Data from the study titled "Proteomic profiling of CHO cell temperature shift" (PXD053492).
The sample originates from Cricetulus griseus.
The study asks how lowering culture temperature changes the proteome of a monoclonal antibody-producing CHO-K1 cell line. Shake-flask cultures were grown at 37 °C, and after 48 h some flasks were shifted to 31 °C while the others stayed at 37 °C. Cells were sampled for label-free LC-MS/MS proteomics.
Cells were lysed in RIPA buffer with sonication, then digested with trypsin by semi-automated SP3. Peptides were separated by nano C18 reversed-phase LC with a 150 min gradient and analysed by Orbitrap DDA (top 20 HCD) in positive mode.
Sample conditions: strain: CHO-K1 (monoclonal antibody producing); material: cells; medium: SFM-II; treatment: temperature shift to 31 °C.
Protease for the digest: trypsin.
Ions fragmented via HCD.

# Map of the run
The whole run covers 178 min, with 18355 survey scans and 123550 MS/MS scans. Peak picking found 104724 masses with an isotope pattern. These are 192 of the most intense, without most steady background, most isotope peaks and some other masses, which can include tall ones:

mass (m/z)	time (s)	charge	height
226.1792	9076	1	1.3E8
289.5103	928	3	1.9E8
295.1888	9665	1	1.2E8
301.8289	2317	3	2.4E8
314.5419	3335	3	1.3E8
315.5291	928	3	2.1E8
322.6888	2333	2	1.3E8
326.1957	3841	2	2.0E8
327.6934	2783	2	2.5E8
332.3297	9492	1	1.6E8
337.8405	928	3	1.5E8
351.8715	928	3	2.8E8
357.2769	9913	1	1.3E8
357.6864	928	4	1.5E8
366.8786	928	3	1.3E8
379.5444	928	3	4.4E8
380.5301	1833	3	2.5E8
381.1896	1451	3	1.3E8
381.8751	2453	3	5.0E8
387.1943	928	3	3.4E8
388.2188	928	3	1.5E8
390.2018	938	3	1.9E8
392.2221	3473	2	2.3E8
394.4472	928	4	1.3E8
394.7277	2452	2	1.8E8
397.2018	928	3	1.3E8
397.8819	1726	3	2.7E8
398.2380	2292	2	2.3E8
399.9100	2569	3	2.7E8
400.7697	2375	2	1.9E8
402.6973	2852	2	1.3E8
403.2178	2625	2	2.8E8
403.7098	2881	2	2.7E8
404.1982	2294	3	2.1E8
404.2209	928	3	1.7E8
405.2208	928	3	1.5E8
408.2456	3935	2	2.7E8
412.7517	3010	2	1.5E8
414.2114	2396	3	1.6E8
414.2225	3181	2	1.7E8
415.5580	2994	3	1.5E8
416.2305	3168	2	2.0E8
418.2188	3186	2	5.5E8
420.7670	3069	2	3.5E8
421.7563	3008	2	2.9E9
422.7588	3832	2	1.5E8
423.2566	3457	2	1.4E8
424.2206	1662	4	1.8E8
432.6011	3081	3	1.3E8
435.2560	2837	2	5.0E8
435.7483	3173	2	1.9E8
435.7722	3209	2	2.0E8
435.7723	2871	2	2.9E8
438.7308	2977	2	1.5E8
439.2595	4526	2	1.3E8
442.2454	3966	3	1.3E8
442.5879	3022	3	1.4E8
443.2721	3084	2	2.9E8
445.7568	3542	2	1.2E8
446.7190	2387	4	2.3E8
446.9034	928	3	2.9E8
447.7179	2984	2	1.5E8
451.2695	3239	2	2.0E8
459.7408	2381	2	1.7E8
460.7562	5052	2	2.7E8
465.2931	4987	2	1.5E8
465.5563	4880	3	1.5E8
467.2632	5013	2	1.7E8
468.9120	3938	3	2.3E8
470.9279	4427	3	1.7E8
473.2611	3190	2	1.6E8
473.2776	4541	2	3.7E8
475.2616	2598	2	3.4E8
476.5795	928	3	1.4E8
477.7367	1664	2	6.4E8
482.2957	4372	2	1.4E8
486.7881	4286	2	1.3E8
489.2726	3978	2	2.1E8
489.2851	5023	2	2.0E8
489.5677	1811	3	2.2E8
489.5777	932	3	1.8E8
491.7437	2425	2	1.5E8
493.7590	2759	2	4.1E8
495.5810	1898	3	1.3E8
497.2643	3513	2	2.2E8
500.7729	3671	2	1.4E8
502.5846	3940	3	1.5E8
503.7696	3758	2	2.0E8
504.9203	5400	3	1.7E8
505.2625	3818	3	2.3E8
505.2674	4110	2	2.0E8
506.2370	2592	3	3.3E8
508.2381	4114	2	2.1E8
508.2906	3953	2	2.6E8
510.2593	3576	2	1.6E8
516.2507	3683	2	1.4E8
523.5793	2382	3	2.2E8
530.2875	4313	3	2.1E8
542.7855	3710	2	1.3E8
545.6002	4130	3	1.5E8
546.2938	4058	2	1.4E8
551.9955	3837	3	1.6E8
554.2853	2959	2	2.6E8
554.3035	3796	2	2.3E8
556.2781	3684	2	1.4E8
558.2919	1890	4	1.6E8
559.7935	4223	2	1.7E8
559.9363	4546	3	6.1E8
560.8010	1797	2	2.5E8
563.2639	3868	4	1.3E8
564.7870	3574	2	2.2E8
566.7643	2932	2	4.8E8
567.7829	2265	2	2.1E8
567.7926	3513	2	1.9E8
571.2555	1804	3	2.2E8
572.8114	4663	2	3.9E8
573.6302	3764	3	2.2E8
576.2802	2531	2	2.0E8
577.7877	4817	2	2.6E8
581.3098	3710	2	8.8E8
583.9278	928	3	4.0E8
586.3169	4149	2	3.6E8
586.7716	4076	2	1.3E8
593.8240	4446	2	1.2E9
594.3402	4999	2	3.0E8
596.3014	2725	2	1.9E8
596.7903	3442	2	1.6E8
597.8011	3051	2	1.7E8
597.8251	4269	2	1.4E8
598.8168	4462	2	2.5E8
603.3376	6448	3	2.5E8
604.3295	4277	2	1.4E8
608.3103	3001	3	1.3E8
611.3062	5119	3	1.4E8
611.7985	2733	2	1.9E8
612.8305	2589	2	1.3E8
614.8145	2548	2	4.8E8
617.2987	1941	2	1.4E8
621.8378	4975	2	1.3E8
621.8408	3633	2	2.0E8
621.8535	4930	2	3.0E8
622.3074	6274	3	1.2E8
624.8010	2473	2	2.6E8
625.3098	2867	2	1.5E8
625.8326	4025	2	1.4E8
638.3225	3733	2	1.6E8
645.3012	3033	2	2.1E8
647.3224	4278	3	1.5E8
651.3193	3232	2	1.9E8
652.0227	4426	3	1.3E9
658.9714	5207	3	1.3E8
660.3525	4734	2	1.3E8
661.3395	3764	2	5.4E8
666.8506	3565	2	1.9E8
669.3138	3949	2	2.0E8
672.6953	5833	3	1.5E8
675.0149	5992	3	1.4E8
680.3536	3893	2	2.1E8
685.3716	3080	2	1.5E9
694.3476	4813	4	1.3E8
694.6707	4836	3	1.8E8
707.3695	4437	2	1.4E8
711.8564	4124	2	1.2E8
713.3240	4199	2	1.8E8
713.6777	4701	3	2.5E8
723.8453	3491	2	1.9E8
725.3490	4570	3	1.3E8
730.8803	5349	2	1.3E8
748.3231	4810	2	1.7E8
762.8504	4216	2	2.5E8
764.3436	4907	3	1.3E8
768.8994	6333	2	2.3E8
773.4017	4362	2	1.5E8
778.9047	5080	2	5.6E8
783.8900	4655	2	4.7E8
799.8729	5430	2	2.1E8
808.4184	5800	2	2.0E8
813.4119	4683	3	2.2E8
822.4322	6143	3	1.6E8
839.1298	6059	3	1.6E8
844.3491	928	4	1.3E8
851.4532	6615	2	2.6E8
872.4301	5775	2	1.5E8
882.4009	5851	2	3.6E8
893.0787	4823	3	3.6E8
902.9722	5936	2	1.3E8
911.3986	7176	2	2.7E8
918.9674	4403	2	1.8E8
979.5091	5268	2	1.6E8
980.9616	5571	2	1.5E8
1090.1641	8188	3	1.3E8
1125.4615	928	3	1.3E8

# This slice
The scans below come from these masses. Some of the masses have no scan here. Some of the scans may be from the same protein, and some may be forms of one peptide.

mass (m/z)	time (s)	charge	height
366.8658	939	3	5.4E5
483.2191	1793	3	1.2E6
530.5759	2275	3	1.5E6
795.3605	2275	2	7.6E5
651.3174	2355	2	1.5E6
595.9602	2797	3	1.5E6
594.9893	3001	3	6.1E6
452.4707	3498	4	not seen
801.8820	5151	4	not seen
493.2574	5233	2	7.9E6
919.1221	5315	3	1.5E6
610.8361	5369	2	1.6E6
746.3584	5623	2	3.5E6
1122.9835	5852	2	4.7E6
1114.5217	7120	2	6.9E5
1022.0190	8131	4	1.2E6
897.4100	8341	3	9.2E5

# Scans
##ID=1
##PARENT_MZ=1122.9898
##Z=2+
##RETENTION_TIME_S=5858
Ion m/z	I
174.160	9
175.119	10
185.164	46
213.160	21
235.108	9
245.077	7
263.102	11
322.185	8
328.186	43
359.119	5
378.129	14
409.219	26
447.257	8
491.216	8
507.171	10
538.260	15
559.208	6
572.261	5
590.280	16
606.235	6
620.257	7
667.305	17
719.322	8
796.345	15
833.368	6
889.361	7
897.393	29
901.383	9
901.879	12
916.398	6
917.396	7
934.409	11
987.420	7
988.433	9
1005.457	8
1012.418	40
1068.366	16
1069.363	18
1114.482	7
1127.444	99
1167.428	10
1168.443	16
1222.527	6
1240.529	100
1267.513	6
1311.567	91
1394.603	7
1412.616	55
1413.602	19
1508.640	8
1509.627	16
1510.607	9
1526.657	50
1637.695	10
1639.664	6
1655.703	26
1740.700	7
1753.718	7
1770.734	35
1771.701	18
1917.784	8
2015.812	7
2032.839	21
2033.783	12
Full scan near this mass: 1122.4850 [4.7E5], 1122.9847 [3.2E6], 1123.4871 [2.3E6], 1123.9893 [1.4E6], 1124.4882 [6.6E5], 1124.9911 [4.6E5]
Peak labels: y10 1240.529, y9 1127.444, y11 1311.567, y12 1412.616, y13 1526.657, a2 185.164, b3 328.186, y8 1012.418, y15 1770.734, y7 897.393, y14 1655.703, y3 409.219, y17 2032.839, b2 213.160, y5 667.305, y13-NH3 1509.627, b5 590.280, y6 796.345, y4 538.260, internal DFD 378.129, internal DF 263.102, b8 934.409, internal DFDE 507.171, y14-H2O 1637.695, y1 175.119, b9-NH3 988.433, internal SF 235.108, y13-H2O 1508.640, b6 719.322, internal IDFD 491.216, y16 1917.784, y2 322.185, b9 1005.457, precursor-NH3++ 1114.482, y17-NH3 2015.812, y12-H2O 1394.603, b8-H2O iso1 917.396, internal DE 245.077, b7 833.368, b8-H2O 916.398, y10-H2O 1222.527, internal DEN 359.119
Peptide call: VIDFDENTALDDTEEESFR
Probability correct: 99%
From: Reticulocalbin-2 (Rcn2, A0A8C2MB73)

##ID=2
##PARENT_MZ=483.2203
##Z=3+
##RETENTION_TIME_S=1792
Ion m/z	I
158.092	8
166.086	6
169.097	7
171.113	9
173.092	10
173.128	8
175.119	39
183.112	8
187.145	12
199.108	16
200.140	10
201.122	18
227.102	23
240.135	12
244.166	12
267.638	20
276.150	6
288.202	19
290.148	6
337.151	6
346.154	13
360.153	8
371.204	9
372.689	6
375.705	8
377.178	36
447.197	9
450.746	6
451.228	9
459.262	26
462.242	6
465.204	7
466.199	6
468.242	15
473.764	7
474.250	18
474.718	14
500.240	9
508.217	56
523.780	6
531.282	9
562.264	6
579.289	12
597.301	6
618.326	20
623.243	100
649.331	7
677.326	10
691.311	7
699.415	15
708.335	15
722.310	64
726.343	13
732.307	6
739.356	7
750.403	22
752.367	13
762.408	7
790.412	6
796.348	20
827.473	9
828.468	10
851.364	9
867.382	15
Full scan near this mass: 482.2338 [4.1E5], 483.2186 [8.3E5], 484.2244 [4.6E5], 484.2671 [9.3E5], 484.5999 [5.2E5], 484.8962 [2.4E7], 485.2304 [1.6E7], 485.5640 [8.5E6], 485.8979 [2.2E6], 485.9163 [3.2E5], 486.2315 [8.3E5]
Peak labels: y5 623.243, y6 722.310, y4 508.217, y1 175.119, y3 377.178, internal PE 227.102, internal PE-CO 199.108, b6-H2O 708.335, b6 726.343, b2-H2O 240.135, b5-H2O 579.289, internal KNQ 371.204, y7 851.364, b4 500.240, y3-NH3 360.153, y1-NH3 158.092, y8-NH3++ 466.199, y2 290.148, b5 597.301
Peptide call: EKNQPEVDMSDR
Probability correct: 99%
From: Ras suppressor protein 1 (Rsu1, G3HN65)

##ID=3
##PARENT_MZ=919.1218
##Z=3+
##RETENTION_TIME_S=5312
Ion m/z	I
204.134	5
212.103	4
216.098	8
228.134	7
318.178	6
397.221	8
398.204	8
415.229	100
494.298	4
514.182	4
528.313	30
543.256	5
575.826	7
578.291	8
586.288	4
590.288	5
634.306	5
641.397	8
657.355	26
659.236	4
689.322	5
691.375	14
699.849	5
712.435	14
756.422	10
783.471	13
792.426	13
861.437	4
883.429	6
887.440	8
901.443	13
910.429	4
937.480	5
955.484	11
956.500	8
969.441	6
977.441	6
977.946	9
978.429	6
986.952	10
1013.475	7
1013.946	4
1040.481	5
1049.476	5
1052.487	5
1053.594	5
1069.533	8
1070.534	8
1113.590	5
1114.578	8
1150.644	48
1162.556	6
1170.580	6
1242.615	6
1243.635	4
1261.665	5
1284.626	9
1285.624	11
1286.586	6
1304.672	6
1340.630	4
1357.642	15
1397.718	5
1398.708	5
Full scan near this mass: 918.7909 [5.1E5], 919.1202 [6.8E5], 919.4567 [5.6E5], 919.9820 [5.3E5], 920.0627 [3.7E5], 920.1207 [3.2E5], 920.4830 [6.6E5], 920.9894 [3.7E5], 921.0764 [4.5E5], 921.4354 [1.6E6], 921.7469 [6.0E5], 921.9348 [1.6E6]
Peak labels: y4 415.229, y5 528.313, y13 1357.642, b7 691.375, y7 712.435, y8 783.471, b8 792.426, b9 955.484, b12 iso1 1285.624, b12 1284.626, b18-NH3++ 977.946, y4-NH3 398.204, internal NT 216.098, y4-H2O 397.221, y6 641.397, b6 578.291, b10 iso1 1070.534, b10 1069.533, internal NI 228.134, b18-H2O++ 977.441, y12 1242.615, b11 1170.580, y3 318.178, y11 1113.590, b13 1397.718, b12-NH3++ 634.306, y2 204.134, b9-H2O 937.480, internal PN 212.103, y13-NH3 1340.630
Peptide call: KGSFSALTYNTNIDEDNTAALLPNGK as its M+1 isotope
Probability correct: 85%
From: Ribonuclease P 40 subunit (Rpp40, G3GZ25)

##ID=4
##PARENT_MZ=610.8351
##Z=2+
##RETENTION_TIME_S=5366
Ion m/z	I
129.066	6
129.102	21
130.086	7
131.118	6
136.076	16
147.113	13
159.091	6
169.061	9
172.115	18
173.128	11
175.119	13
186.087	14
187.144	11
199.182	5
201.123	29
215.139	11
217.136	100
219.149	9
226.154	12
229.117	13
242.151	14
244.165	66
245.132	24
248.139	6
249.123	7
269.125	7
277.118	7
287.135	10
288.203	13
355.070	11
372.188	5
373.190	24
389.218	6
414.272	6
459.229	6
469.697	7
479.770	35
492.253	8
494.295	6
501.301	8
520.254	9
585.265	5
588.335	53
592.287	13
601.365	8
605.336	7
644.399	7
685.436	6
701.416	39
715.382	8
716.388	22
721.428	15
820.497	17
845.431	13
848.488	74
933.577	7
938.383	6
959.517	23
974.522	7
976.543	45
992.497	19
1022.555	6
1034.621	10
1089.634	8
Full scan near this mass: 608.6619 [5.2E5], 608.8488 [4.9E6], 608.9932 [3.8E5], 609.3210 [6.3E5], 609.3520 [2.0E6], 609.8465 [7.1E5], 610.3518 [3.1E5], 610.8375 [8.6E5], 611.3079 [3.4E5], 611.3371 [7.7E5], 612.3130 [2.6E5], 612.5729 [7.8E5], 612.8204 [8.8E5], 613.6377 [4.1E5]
Peak labels: a2 217.136, y8 848.488, y2 244.165, y6 588.335, y9 976.543, y7 701.416, y9-H2O++ 479.770, internal IS 201.123, b2 245.132, b3 373.190, y1-H2O 129.102, y5-H2O++ 242.151, y1 147.113, y2-H2O 226.154, internal IS-CO 173.128, b4 520.254, y5 501.301, y10 1089.634, y1-NH3 130.086, y4 414.272, internal LQF 389.218
Peptide call: MLQFISSGLPK
Probability correct: 99%
From: Aconitate hydratase, mitochondrial (Aco2, A0A8C2QP39)

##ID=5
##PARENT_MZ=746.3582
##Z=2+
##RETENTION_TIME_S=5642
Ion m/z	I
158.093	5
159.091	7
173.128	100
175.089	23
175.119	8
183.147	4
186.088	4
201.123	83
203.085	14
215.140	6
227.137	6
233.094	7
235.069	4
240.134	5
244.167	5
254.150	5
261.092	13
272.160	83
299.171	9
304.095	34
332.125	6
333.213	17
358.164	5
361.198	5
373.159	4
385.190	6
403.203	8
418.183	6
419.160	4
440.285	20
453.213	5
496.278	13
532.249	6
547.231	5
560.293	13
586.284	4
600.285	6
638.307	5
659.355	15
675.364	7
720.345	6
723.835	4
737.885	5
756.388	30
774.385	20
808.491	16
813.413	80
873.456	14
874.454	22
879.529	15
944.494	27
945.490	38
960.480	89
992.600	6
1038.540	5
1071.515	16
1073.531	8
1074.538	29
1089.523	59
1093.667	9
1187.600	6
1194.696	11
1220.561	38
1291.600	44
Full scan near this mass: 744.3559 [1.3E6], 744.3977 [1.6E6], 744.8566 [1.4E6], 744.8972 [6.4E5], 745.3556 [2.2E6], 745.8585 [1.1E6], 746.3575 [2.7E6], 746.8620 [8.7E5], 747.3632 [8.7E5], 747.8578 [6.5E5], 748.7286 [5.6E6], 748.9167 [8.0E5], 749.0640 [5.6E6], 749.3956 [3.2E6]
Peak labels: a2 173.128, y8 960.480, b3 272.160, b2 201.123, y7 813.413, y9 1089.523, y11 1291.600, y10 1220.561, y6 756.388, internal AM-CO 175.089, y3 333.213, y9-H2O 1071.515, internal AM 203.085, internal ME 261.092, y4 496.278, b4 403.203, internal ME-CO 233.094, b4-H2O 385.190, internal AME 332.125, a3 244.167, b3-H2O 254.150
Peptide call: SLAMEFGPYYSVK
Probability correct: 99%
From: Ribonuclease P 40 subunit (Rpp40, G3GZ25)
Likely co-fragmented peptide: MGDLEAVDVAQWR (2+, m/z 745.36): y1 175.119, b3 304.095, y2 361.198, y4 560.293, y6 774.385, y7 873.456, y8 944.494, y9 1073.531

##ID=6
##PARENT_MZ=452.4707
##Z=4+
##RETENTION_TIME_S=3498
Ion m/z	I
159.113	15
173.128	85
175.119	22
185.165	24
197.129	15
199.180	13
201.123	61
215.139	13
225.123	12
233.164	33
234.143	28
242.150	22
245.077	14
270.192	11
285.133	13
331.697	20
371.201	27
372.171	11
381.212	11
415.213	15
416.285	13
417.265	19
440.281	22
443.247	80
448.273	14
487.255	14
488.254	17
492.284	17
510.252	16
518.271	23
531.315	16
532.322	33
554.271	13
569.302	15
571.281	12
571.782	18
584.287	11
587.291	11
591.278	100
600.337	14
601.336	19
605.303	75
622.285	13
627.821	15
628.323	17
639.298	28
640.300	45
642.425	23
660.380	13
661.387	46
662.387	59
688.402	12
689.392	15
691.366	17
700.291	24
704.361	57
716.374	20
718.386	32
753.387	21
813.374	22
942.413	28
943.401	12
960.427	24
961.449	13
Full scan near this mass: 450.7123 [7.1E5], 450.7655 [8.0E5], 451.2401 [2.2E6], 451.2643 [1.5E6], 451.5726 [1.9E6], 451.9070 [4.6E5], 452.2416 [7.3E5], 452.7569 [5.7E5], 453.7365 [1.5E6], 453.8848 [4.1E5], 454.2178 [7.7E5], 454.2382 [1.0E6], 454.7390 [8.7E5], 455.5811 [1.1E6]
Peak labels: y5 605.303, a2 233.164, y6 718.386, b8-H2O 942.413, y2 234.143, y3 371.201, b8 960.427, y4 518.271, b6 716.374, b5 601.336, b3 417.265, y7-H2O++ 415.213, b8-NH3 943.401, y5-H2O 587.291
Peptide call: FLRPSDEDELSFHSK
Probability correct: 99%
From: CWF19-like protein 2 (Cwf19l2, A0A9J7G031)
Likely co-fragmented peptide: TKEQILEEFSK (3+, m/z 451.24): y3 381.212, y4 510.252, b5 600.337, y5 639.298

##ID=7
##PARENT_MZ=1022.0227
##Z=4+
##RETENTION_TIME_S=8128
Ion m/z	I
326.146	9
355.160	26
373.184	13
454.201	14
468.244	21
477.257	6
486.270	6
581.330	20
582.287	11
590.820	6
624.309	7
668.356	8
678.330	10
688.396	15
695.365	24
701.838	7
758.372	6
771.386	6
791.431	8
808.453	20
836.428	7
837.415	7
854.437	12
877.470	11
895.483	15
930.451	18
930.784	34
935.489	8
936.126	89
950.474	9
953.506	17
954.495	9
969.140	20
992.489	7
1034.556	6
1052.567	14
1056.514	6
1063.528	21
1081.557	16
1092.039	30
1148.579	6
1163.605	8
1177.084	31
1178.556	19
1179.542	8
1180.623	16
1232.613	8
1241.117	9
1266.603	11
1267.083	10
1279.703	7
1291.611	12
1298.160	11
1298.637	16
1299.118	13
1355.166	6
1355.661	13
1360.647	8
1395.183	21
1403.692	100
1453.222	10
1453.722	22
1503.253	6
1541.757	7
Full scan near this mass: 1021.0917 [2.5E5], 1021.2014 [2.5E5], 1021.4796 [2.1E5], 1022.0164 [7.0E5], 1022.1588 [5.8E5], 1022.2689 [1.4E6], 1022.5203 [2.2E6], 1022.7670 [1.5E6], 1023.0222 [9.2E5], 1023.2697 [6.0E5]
Peak labels: y25++ 1403.692, y25+++ 936.126, y21++ 1177.084, y19++ 1092.039, internal PQE 355.160, b6 695.365, y26++ iso1 1453.722, y9 1063.528, y25-NH3++ 1395.183, internal PQEL 468.244, internal PQELL 581.330, b7 808.453, y26+++ 969.140, y10 1178.556, b9 1081.557, b10 1180.623, b8 895.483, y6 688.396, internal PNNQ 454.201, y24++ iso1 1355.661, internal SWV 373.184, y15-H2O++ 854.437, y11 1291.611, b5 582.287, b8-H2O 877.470, y23++ 1298.160, y26++ 1453.222, internal PNN 326.146, y22++ 1241.117, internal PQELLS 668.356, b10-NH3 1163.605, y22-NH3++ 1232.613, b7-NH3 791.431, b11 1279.703, internal PNNQGI 624.309, y13 1541.757, y17++ 992.489, y20++ 1148.579, b27-NH3++ 1503.253, y24++ 1355.166, y18++ 1056.514, y13++ 771.386, internal LSWV 486.270
Peptide call: LNPQELLSWVVPNNQGIAQEEALHLIDEMDLNADKK
Probability correct: 99%
From: Reticulocalbin-2 (Rcn2, A0A8C2MB73)

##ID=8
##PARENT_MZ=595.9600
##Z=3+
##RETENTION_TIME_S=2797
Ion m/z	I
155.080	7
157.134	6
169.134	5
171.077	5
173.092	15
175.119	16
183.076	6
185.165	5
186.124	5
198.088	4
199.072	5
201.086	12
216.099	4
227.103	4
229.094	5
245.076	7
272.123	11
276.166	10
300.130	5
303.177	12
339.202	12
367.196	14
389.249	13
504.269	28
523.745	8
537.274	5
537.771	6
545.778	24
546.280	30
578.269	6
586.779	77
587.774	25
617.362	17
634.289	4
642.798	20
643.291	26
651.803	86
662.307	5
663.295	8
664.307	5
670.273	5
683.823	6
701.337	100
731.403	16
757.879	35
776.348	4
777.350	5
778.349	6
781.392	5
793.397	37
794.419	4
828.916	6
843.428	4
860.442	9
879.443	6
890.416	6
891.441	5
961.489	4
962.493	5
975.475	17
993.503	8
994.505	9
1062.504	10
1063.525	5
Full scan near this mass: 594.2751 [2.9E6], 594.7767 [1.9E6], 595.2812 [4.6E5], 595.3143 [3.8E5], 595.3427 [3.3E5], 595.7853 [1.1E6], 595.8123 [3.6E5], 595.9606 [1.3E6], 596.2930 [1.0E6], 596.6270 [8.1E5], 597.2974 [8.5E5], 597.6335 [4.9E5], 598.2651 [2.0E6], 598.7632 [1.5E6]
Peak labels: y11++ 701.337, y10++ 651.803, y13++ 793.397, y12++ 757.879, y10-NH3++ 643.291, y9++ 587.774, y10-H2O++ 642.798, y1 175.119, a2 173.092, b4-H2O 367.196, y2 303.177, b2 201.086, b3 272.123, y8++ 523.745, y14++ 828.916, b2-H2O 183.076
Peptide call: EAALVQQEEERAEQR
Probability correct: 99%
From: Spliceosome associated factor 3, U4/U6 recycling protein (LOC100762447, A0A9J7FYV1)

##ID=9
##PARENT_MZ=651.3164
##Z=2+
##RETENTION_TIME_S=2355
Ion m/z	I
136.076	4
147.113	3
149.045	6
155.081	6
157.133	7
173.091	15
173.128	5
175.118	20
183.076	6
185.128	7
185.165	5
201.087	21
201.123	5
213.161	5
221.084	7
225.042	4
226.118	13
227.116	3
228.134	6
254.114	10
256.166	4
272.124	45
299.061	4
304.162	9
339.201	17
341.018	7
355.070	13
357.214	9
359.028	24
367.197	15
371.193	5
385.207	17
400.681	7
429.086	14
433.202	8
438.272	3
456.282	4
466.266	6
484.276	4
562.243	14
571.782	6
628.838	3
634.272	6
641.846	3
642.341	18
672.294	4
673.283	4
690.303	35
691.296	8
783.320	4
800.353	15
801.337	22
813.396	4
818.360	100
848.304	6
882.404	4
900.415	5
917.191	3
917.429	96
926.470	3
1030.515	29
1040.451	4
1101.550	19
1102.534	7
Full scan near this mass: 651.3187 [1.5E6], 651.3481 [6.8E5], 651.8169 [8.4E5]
Relative to scan 8, this peptide measures about 484.24 Da lighter. The peaks in common include that scan's b2, b3 and y1.
Peak labels: y6 818.360, y7 917.429, b3 272.124, y5 690.303, y8 1030.515, y6-NH3 801.337, b2 201.087, y1 175.118, y9 1101.550, b4 385.207, b4-H2O 367.197, a2 173.091, y6-H2O 800.353, y4 562.243, b3-H2O 254.114, a4 357.214, y2 304.162, y3 433.202, internal AL 185.128, y6-H2O++ 400.681, internal AL-CO 157.133, b2-H2O 183.076, b5-H2O 466.266, internal VQ 228.134, internal LV 213.161, internal LV-CO 185.165, y5-H2O 672.294, y5-NH3 673.283, internal AAL 256.166, a5 456.282, b5 484.276
Peptide call: EAALVQQEEER
Probability correct: 99%
From: Spliceosome associated factor 3, U4/U6 recycling protein (LOC100762447, A0A9J7FYV1)

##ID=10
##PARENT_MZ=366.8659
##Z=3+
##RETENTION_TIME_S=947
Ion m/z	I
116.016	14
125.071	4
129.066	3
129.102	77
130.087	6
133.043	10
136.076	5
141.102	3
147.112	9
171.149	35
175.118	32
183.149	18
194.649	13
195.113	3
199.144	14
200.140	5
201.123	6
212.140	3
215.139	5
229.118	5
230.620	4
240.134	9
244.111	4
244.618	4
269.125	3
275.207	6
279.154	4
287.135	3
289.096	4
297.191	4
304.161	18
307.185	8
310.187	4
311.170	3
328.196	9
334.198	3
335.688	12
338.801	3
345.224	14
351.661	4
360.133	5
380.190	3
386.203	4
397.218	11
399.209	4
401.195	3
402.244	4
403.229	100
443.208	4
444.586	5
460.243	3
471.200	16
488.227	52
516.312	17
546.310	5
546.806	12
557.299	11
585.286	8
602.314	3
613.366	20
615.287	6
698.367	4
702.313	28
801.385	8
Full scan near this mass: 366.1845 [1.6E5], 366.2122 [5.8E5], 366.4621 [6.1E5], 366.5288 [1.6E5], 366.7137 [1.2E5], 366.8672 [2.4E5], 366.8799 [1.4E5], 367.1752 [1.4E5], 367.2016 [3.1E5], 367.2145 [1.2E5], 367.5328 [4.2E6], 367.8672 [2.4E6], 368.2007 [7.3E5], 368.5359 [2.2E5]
Peak labels: a2 171.149, y1 175.118, y6 702.313, b2 199.144, y7 801.385, y5 615.287, y3 399.209, y6++ 351.661, y7++ 401.195
Peptide call: VVVVSSESHR
Probability correct: 99%
From: WW domain-containing oxidoreductase (Wwox, A0A8C2MTK3)
Likely co-fragmented peptide: KAQC[Carbamidomethyl]PIVER (3+, m/z 367.53): b2 200.140, y2 304.161, b3 328.196, y3 403.229, b4 488.227, y4 516.312, y5 613.366, b6 698.367

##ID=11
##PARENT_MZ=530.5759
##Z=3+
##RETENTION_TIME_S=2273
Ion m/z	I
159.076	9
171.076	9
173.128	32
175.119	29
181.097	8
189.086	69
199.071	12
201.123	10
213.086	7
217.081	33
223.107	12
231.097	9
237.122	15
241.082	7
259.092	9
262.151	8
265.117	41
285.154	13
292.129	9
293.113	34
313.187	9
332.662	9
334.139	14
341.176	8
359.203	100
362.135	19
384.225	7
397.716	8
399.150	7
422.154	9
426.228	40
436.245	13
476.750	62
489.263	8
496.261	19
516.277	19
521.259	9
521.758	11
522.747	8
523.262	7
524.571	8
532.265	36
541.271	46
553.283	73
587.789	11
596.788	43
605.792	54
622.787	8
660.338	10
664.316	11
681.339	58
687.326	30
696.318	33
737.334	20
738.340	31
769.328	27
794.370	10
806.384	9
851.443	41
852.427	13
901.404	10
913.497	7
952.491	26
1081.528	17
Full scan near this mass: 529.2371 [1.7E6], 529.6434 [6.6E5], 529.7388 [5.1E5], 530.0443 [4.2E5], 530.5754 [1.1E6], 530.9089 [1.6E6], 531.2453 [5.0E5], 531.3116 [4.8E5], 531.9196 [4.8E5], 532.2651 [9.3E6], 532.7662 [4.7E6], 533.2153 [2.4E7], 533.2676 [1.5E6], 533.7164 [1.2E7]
Peak labels: y3 359.203, y5 553.283, a2 189.086, y9++ 476.750, y6 681.339, y11++ 605.792, y10++ 541.271, y11-H2O++ 596.788, y8 851.443, internal TY 265.117, y8++ 426.228, y10-H2O++ 532.265, internal YE 293.113, b2 217.081, y12++ 687.326, y1 175.119, y9 952.491, b3-H2O 362.135, y4 496.261, y10 1081.528, internal TY-CO 237.122, b2-H2O 199.071, y6-NH3 664.316, internal TG 159.076, internal ET 231.097, internal EE 259.092, internal YEE 422.154, y6-NH3++ 332.662, y2 262.151, y6++ 341.176, precursor-H2O+++ 524.571, y7++ 397.716, internal EE-H2O 241.082, internal ET-H2O 213.086
Peptide call: DTYEETGLQGHPSR
Probability correct: 99%
From: Ribonuclease P 40 subunit (Rpp40, G3GZ25)

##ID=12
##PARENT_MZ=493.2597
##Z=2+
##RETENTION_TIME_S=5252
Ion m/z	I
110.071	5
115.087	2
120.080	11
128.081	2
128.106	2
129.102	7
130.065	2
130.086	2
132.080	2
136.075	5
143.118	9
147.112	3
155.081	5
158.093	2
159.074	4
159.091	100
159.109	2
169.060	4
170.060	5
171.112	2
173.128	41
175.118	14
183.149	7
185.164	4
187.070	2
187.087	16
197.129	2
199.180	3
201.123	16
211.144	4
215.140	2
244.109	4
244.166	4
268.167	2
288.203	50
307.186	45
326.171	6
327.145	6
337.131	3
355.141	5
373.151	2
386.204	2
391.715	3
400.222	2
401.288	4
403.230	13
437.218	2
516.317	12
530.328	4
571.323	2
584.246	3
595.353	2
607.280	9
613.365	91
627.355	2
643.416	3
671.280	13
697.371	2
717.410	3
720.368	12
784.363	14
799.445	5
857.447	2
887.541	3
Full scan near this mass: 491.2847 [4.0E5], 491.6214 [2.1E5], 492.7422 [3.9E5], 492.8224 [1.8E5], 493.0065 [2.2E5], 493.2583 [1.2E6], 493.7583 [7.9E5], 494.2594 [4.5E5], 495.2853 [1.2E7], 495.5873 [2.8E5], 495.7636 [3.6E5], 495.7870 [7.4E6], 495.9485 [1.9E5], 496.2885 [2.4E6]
Peak labels: immonium W 159.091, y5 613.365, y2 288.203, y5++ 307.186, y1 175.118, y3 403.230, y4 516.317, internal PL-CO 183.149, internal PLD 326.171, b3-H2O 355.141, y6 799.445, a2 159.074, internal GW 244.109, b2-H2O 169.060, internal PL 211.144, y6-NH3++ 391.715, y3-NH3 386.204, b3 373.151, b2 187.070, y6++ 400.222, y5-H2O 595.353, y1-NH3 158.093
Peptide call: EGWPLDIR
Probability correct: 99%
From: Aconitate hydratase, mitochondrial (Aco2, A0A8C2QP39)

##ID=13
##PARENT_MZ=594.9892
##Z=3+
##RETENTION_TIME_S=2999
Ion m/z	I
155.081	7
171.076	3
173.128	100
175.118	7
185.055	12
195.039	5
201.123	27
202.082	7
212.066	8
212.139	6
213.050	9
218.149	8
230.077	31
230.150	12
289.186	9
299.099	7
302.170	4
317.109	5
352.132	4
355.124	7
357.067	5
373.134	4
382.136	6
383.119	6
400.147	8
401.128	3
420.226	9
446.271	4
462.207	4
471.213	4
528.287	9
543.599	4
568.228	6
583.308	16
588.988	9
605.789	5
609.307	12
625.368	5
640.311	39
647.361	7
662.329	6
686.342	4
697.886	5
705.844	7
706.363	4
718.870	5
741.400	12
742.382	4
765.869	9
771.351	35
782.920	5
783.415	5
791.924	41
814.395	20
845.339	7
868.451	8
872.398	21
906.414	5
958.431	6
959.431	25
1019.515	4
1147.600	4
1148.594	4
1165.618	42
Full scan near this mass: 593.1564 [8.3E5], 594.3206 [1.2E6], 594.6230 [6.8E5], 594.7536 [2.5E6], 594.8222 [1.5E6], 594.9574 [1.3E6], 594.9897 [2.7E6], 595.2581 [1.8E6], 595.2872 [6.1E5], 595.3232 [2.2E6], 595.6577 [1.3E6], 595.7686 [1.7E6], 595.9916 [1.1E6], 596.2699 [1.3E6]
Peak labels: a2 173.128, y10 1165.618, y14++ 791.924, b2 201.123, y10++ 583.308, internal TK 230.150, y13++ 741.400, y14+++ 528.287, precursor-H2O+++ 588.988, y7 868.451, y11++ 647.361, b13++ 705.844, internal EHD 382.136, internal TK-H2O 212.139, y14-NH3++ 783.415, y14-H2O++ 782.920, y12++ 697.886, y5 625.368, y10-NH3 1148.594, b3 302.170, y10-H2O 1147.600
Peptide call: SLTSTKPTVNEHDLLK
Probability correct: 99%
From: vesicle-fusing ATPase (Vps4b, A0A8C2MFM1)
Likely co-fragmented peptide: DNSTMGYMAAK (2+, m/z 594.75): y2 218.149, b2 230.077, y3 289.186, b3 317.109, y4 420.226, y6 640.311, y7 771.351, y8 872.398, y9 959.431

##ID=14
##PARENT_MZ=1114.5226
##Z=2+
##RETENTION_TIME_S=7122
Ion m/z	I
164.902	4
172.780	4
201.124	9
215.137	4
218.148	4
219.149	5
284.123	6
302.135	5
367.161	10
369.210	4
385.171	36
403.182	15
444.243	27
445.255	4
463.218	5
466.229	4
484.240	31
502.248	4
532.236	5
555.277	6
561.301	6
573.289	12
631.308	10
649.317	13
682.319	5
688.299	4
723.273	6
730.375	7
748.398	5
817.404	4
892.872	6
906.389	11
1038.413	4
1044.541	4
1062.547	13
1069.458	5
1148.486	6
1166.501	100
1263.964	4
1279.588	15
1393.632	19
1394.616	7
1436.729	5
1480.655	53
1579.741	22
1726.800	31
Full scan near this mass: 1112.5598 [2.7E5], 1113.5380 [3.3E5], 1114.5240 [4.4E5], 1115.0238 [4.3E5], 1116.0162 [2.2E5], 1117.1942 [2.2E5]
Peak labels: y10 1166.501, y13 1480.655, b4-H2O 385.171, b5-H2O 484.240, y15 1726.800, y4 444.243, y14 1579.741, y12 1393.632, y11 1279.588, b4 403.182, b6 649.317, b10 1062.547, y5 573.289, y8 906.389, b6-H2O 631.308, y2-NH3 201.124, b7-H2O 730.375, y5-H2O 555.277, y10-H2O 1148.486, b3-H2O 284.123, b7 748.398, y9 1069.458, b3 302.135, y2 218.148, b5 502.248, b10-H2O 1044.541, b8-H2O 817.404
Peptide call: DSVTVFVSNLPYSMDEPEAK
Probability correct: 99%
From: Spliceosome associated factor 3, U4/U6 recycling protein (LOC100762447, A0A9J7FYV1)

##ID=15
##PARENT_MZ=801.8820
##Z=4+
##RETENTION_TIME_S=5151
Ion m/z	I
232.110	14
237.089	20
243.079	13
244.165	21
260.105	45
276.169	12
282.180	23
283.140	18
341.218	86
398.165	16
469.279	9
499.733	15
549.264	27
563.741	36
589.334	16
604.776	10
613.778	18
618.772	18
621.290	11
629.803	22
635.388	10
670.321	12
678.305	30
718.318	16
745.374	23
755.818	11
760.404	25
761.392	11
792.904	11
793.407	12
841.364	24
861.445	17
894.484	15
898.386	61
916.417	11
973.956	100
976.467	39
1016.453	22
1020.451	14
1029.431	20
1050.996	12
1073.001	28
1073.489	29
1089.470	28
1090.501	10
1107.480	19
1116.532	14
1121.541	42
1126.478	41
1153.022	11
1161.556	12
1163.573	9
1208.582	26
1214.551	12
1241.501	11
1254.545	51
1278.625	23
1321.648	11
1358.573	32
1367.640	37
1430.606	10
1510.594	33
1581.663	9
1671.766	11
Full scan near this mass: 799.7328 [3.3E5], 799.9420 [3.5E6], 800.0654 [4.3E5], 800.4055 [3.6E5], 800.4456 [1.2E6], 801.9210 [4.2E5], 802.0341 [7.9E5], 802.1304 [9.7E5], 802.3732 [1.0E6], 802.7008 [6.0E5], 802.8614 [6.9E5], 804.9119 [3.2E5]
Peak labels: b17++ 973.956, y3 341.218, y8 976.467, y12-H2O++ 678.305, y6 760.404, y11++ 629.803, y2 244.165, internal PGQ 283.140, y7 861.445, b5 589.334, internal PRSDFD 718.318, internal DPGQ 398.165, b10 1116.532, y10 1161.556, b19++ 1050.996, b2 276.169, b22-NH3++ 1214.551, y11-NH3++ 621.290, y4 469.279
Peptide call: FKLEAPDADELPRSDFDPGQDTYQQPPK
Probability correct: 90%
From: Aconitate hydratase, mitochondrial (Aco2, A0A8C2QP39)
Likely co-fragmented peptide: VC[Carbamidomethyl]ISILHAPGDDPMGYESSAER (3+, m/z 802.03): b2 260.105, y5 549.264, y7 841.364, b8 894.484, y8 898.386, y9 1029.431, y10 1126.478, y11 1241.501

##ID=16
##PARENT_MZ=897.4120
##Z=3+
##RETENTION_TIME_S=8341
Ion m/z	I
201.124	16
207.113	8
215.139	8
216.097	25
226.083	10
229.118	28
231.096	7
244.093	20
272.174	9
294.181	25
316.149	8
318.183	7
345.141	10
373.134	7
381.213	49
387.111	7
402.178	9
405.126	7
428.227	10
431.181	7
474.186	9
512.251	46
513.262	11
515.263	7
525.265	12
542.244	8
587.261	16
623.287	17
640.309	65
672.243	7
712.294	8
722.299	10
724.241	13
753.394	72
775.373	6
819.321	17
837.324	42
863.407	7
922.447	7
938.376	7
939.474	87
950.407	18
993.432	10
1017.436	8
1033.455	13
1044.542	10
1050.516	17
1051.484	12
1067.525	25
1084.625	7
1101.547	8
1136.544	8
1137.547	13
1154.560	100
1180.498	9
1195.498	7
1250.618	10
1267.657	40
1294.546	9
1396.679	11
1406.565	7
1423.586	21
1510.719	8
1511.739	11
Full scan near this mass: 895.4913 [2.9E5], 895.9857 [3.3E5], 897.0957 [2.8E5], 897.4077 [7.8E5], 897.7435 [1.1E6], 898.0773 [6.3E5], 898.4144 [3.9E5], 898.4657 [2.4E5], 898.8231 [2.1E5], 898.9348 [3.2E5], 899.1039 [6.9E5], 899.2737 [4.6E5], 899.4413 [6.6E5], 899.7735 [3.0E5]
Peak labels: y9 1154.560, y7 939.474, y6 753.394, y5 640.309, y3 381.213, y4 512.251, b8 837.324, y10 1267.657, b2 229.118, y8 1067.525, y2 294.181, internal SQ 216.097, b13 1423.586, internal EN 244.093, b9 950.407, y5-NH3 623.287, b8-H2O 819.321, y8-NH3 1050.516, a2 201.124, b10-H2O 1033.455, y9-NH3 1137.547, y8-H2O++ 525.265, y11 1396.679, y10-NH3 1250.618, internal TEN 345.141, internal QWI 428.227, internal EN-H2O 226.083, internal SQW 402.178, b12 1294.546, b11 1180.498, internal LT 215.139, y12 1510.719, b3 316.149, y9-H2O 1136.544, b13-NH3 1406.565, internal ENE 373.134, internal TE 231.096, b7-H2O 672.243, internal GFL 318.183, y7-NH3 922.447, internal DSDS 405.126, internal LSQW 515.263, b4 431.181
Peptide call: IDSDSDGFLTENELSQWIQMSFK
Probability correct: 99%
From: Reticulocalbin-2 (Rcn2, A0A8C2MB73)

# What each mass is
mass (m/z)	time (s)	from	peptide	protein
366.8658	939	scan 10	VVVVSSESHR	Wwox
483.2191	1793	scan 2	EKNQPEVDMSDR	Rsu1
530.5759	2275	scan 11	DTYEETGLQGHPSR	Rpp40
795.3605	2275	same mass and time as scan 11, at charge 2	DTYEETGLQGHPSR	Rpp40
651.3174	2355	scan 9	EAALVQQEEER	Spliceosome associated factor 3, U4/U6 recycling protein (A0A9J7FYV1)
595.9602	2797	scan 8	EAALVQQEEERAEQR	Spliceosome associated factor 3, U4/U6 recycling protein (A0A9J7FYV1)
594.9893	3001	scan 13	SLTSTKPTVNEHDLLK	Vps4b
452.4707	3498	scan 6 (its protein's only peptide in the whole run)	FLRPSDEDELSFHSK	Cwf19l2 (rests on one peptide)
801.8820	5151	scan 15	FKLEAPDADELPRSDFDPGQDTYQQPPK	Aco2
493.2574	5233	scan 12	EGWPLDIR	Aco2
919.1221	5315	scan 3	KGSFSALTYNTNIDEDNTAALLPNGK as its M+1 isotope	Rpp40
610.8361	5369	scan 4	MLQFISSGLPK	Aco2
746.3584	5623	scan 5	SLAMEFGPYYSVK	Rpp40
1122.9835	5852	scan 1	VIDFDENTALDDTEEESFR	Rcn2
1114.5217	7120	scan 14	DSVTVFVSNLPYSMDEPEAK	Spliceosome associated factor 3, U4/U6 recycling protein (A0A9J7FYV1)
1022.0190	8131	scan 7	LNPQELLSWVVPNNQGIAQEEALHLIDEMDLNADKK	Rcn2
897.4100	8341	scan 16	IDSDSDGFLTENELSQWIQMSFK	Rcn2

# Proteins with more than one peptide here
- Scans 1, 7 and 16: 3 peptides of Reticulocalbin-2 (Rcn2, A0A8C2MB73). These scans cover residues 108-130, 165-183 and 282-317 of its 352 residues.
- Scans 3, 5 and 11: 3 peptides of Ribonuclease P 40 subunit (Rpp40, G3GZ25). These scans cover residues 58-70, 89-114 and 122-135 of its 361 residues.
- Scans 4, 12 and 15: 3 peptides of Aconitate hydratase, mitochondrial (Aco2, A0A8C2QP39). These scans cover residues 115-125, 379-386 and 530-557 of its 788 residues.
- Scans 8, 9 and 14: 3 peptides of Spliceosome associated factor 3, U4/U6 recycling protein (LOC100762447, A0A9J7FYV1). These scans cover residues 606-620 and 720-739 of its 980 residues.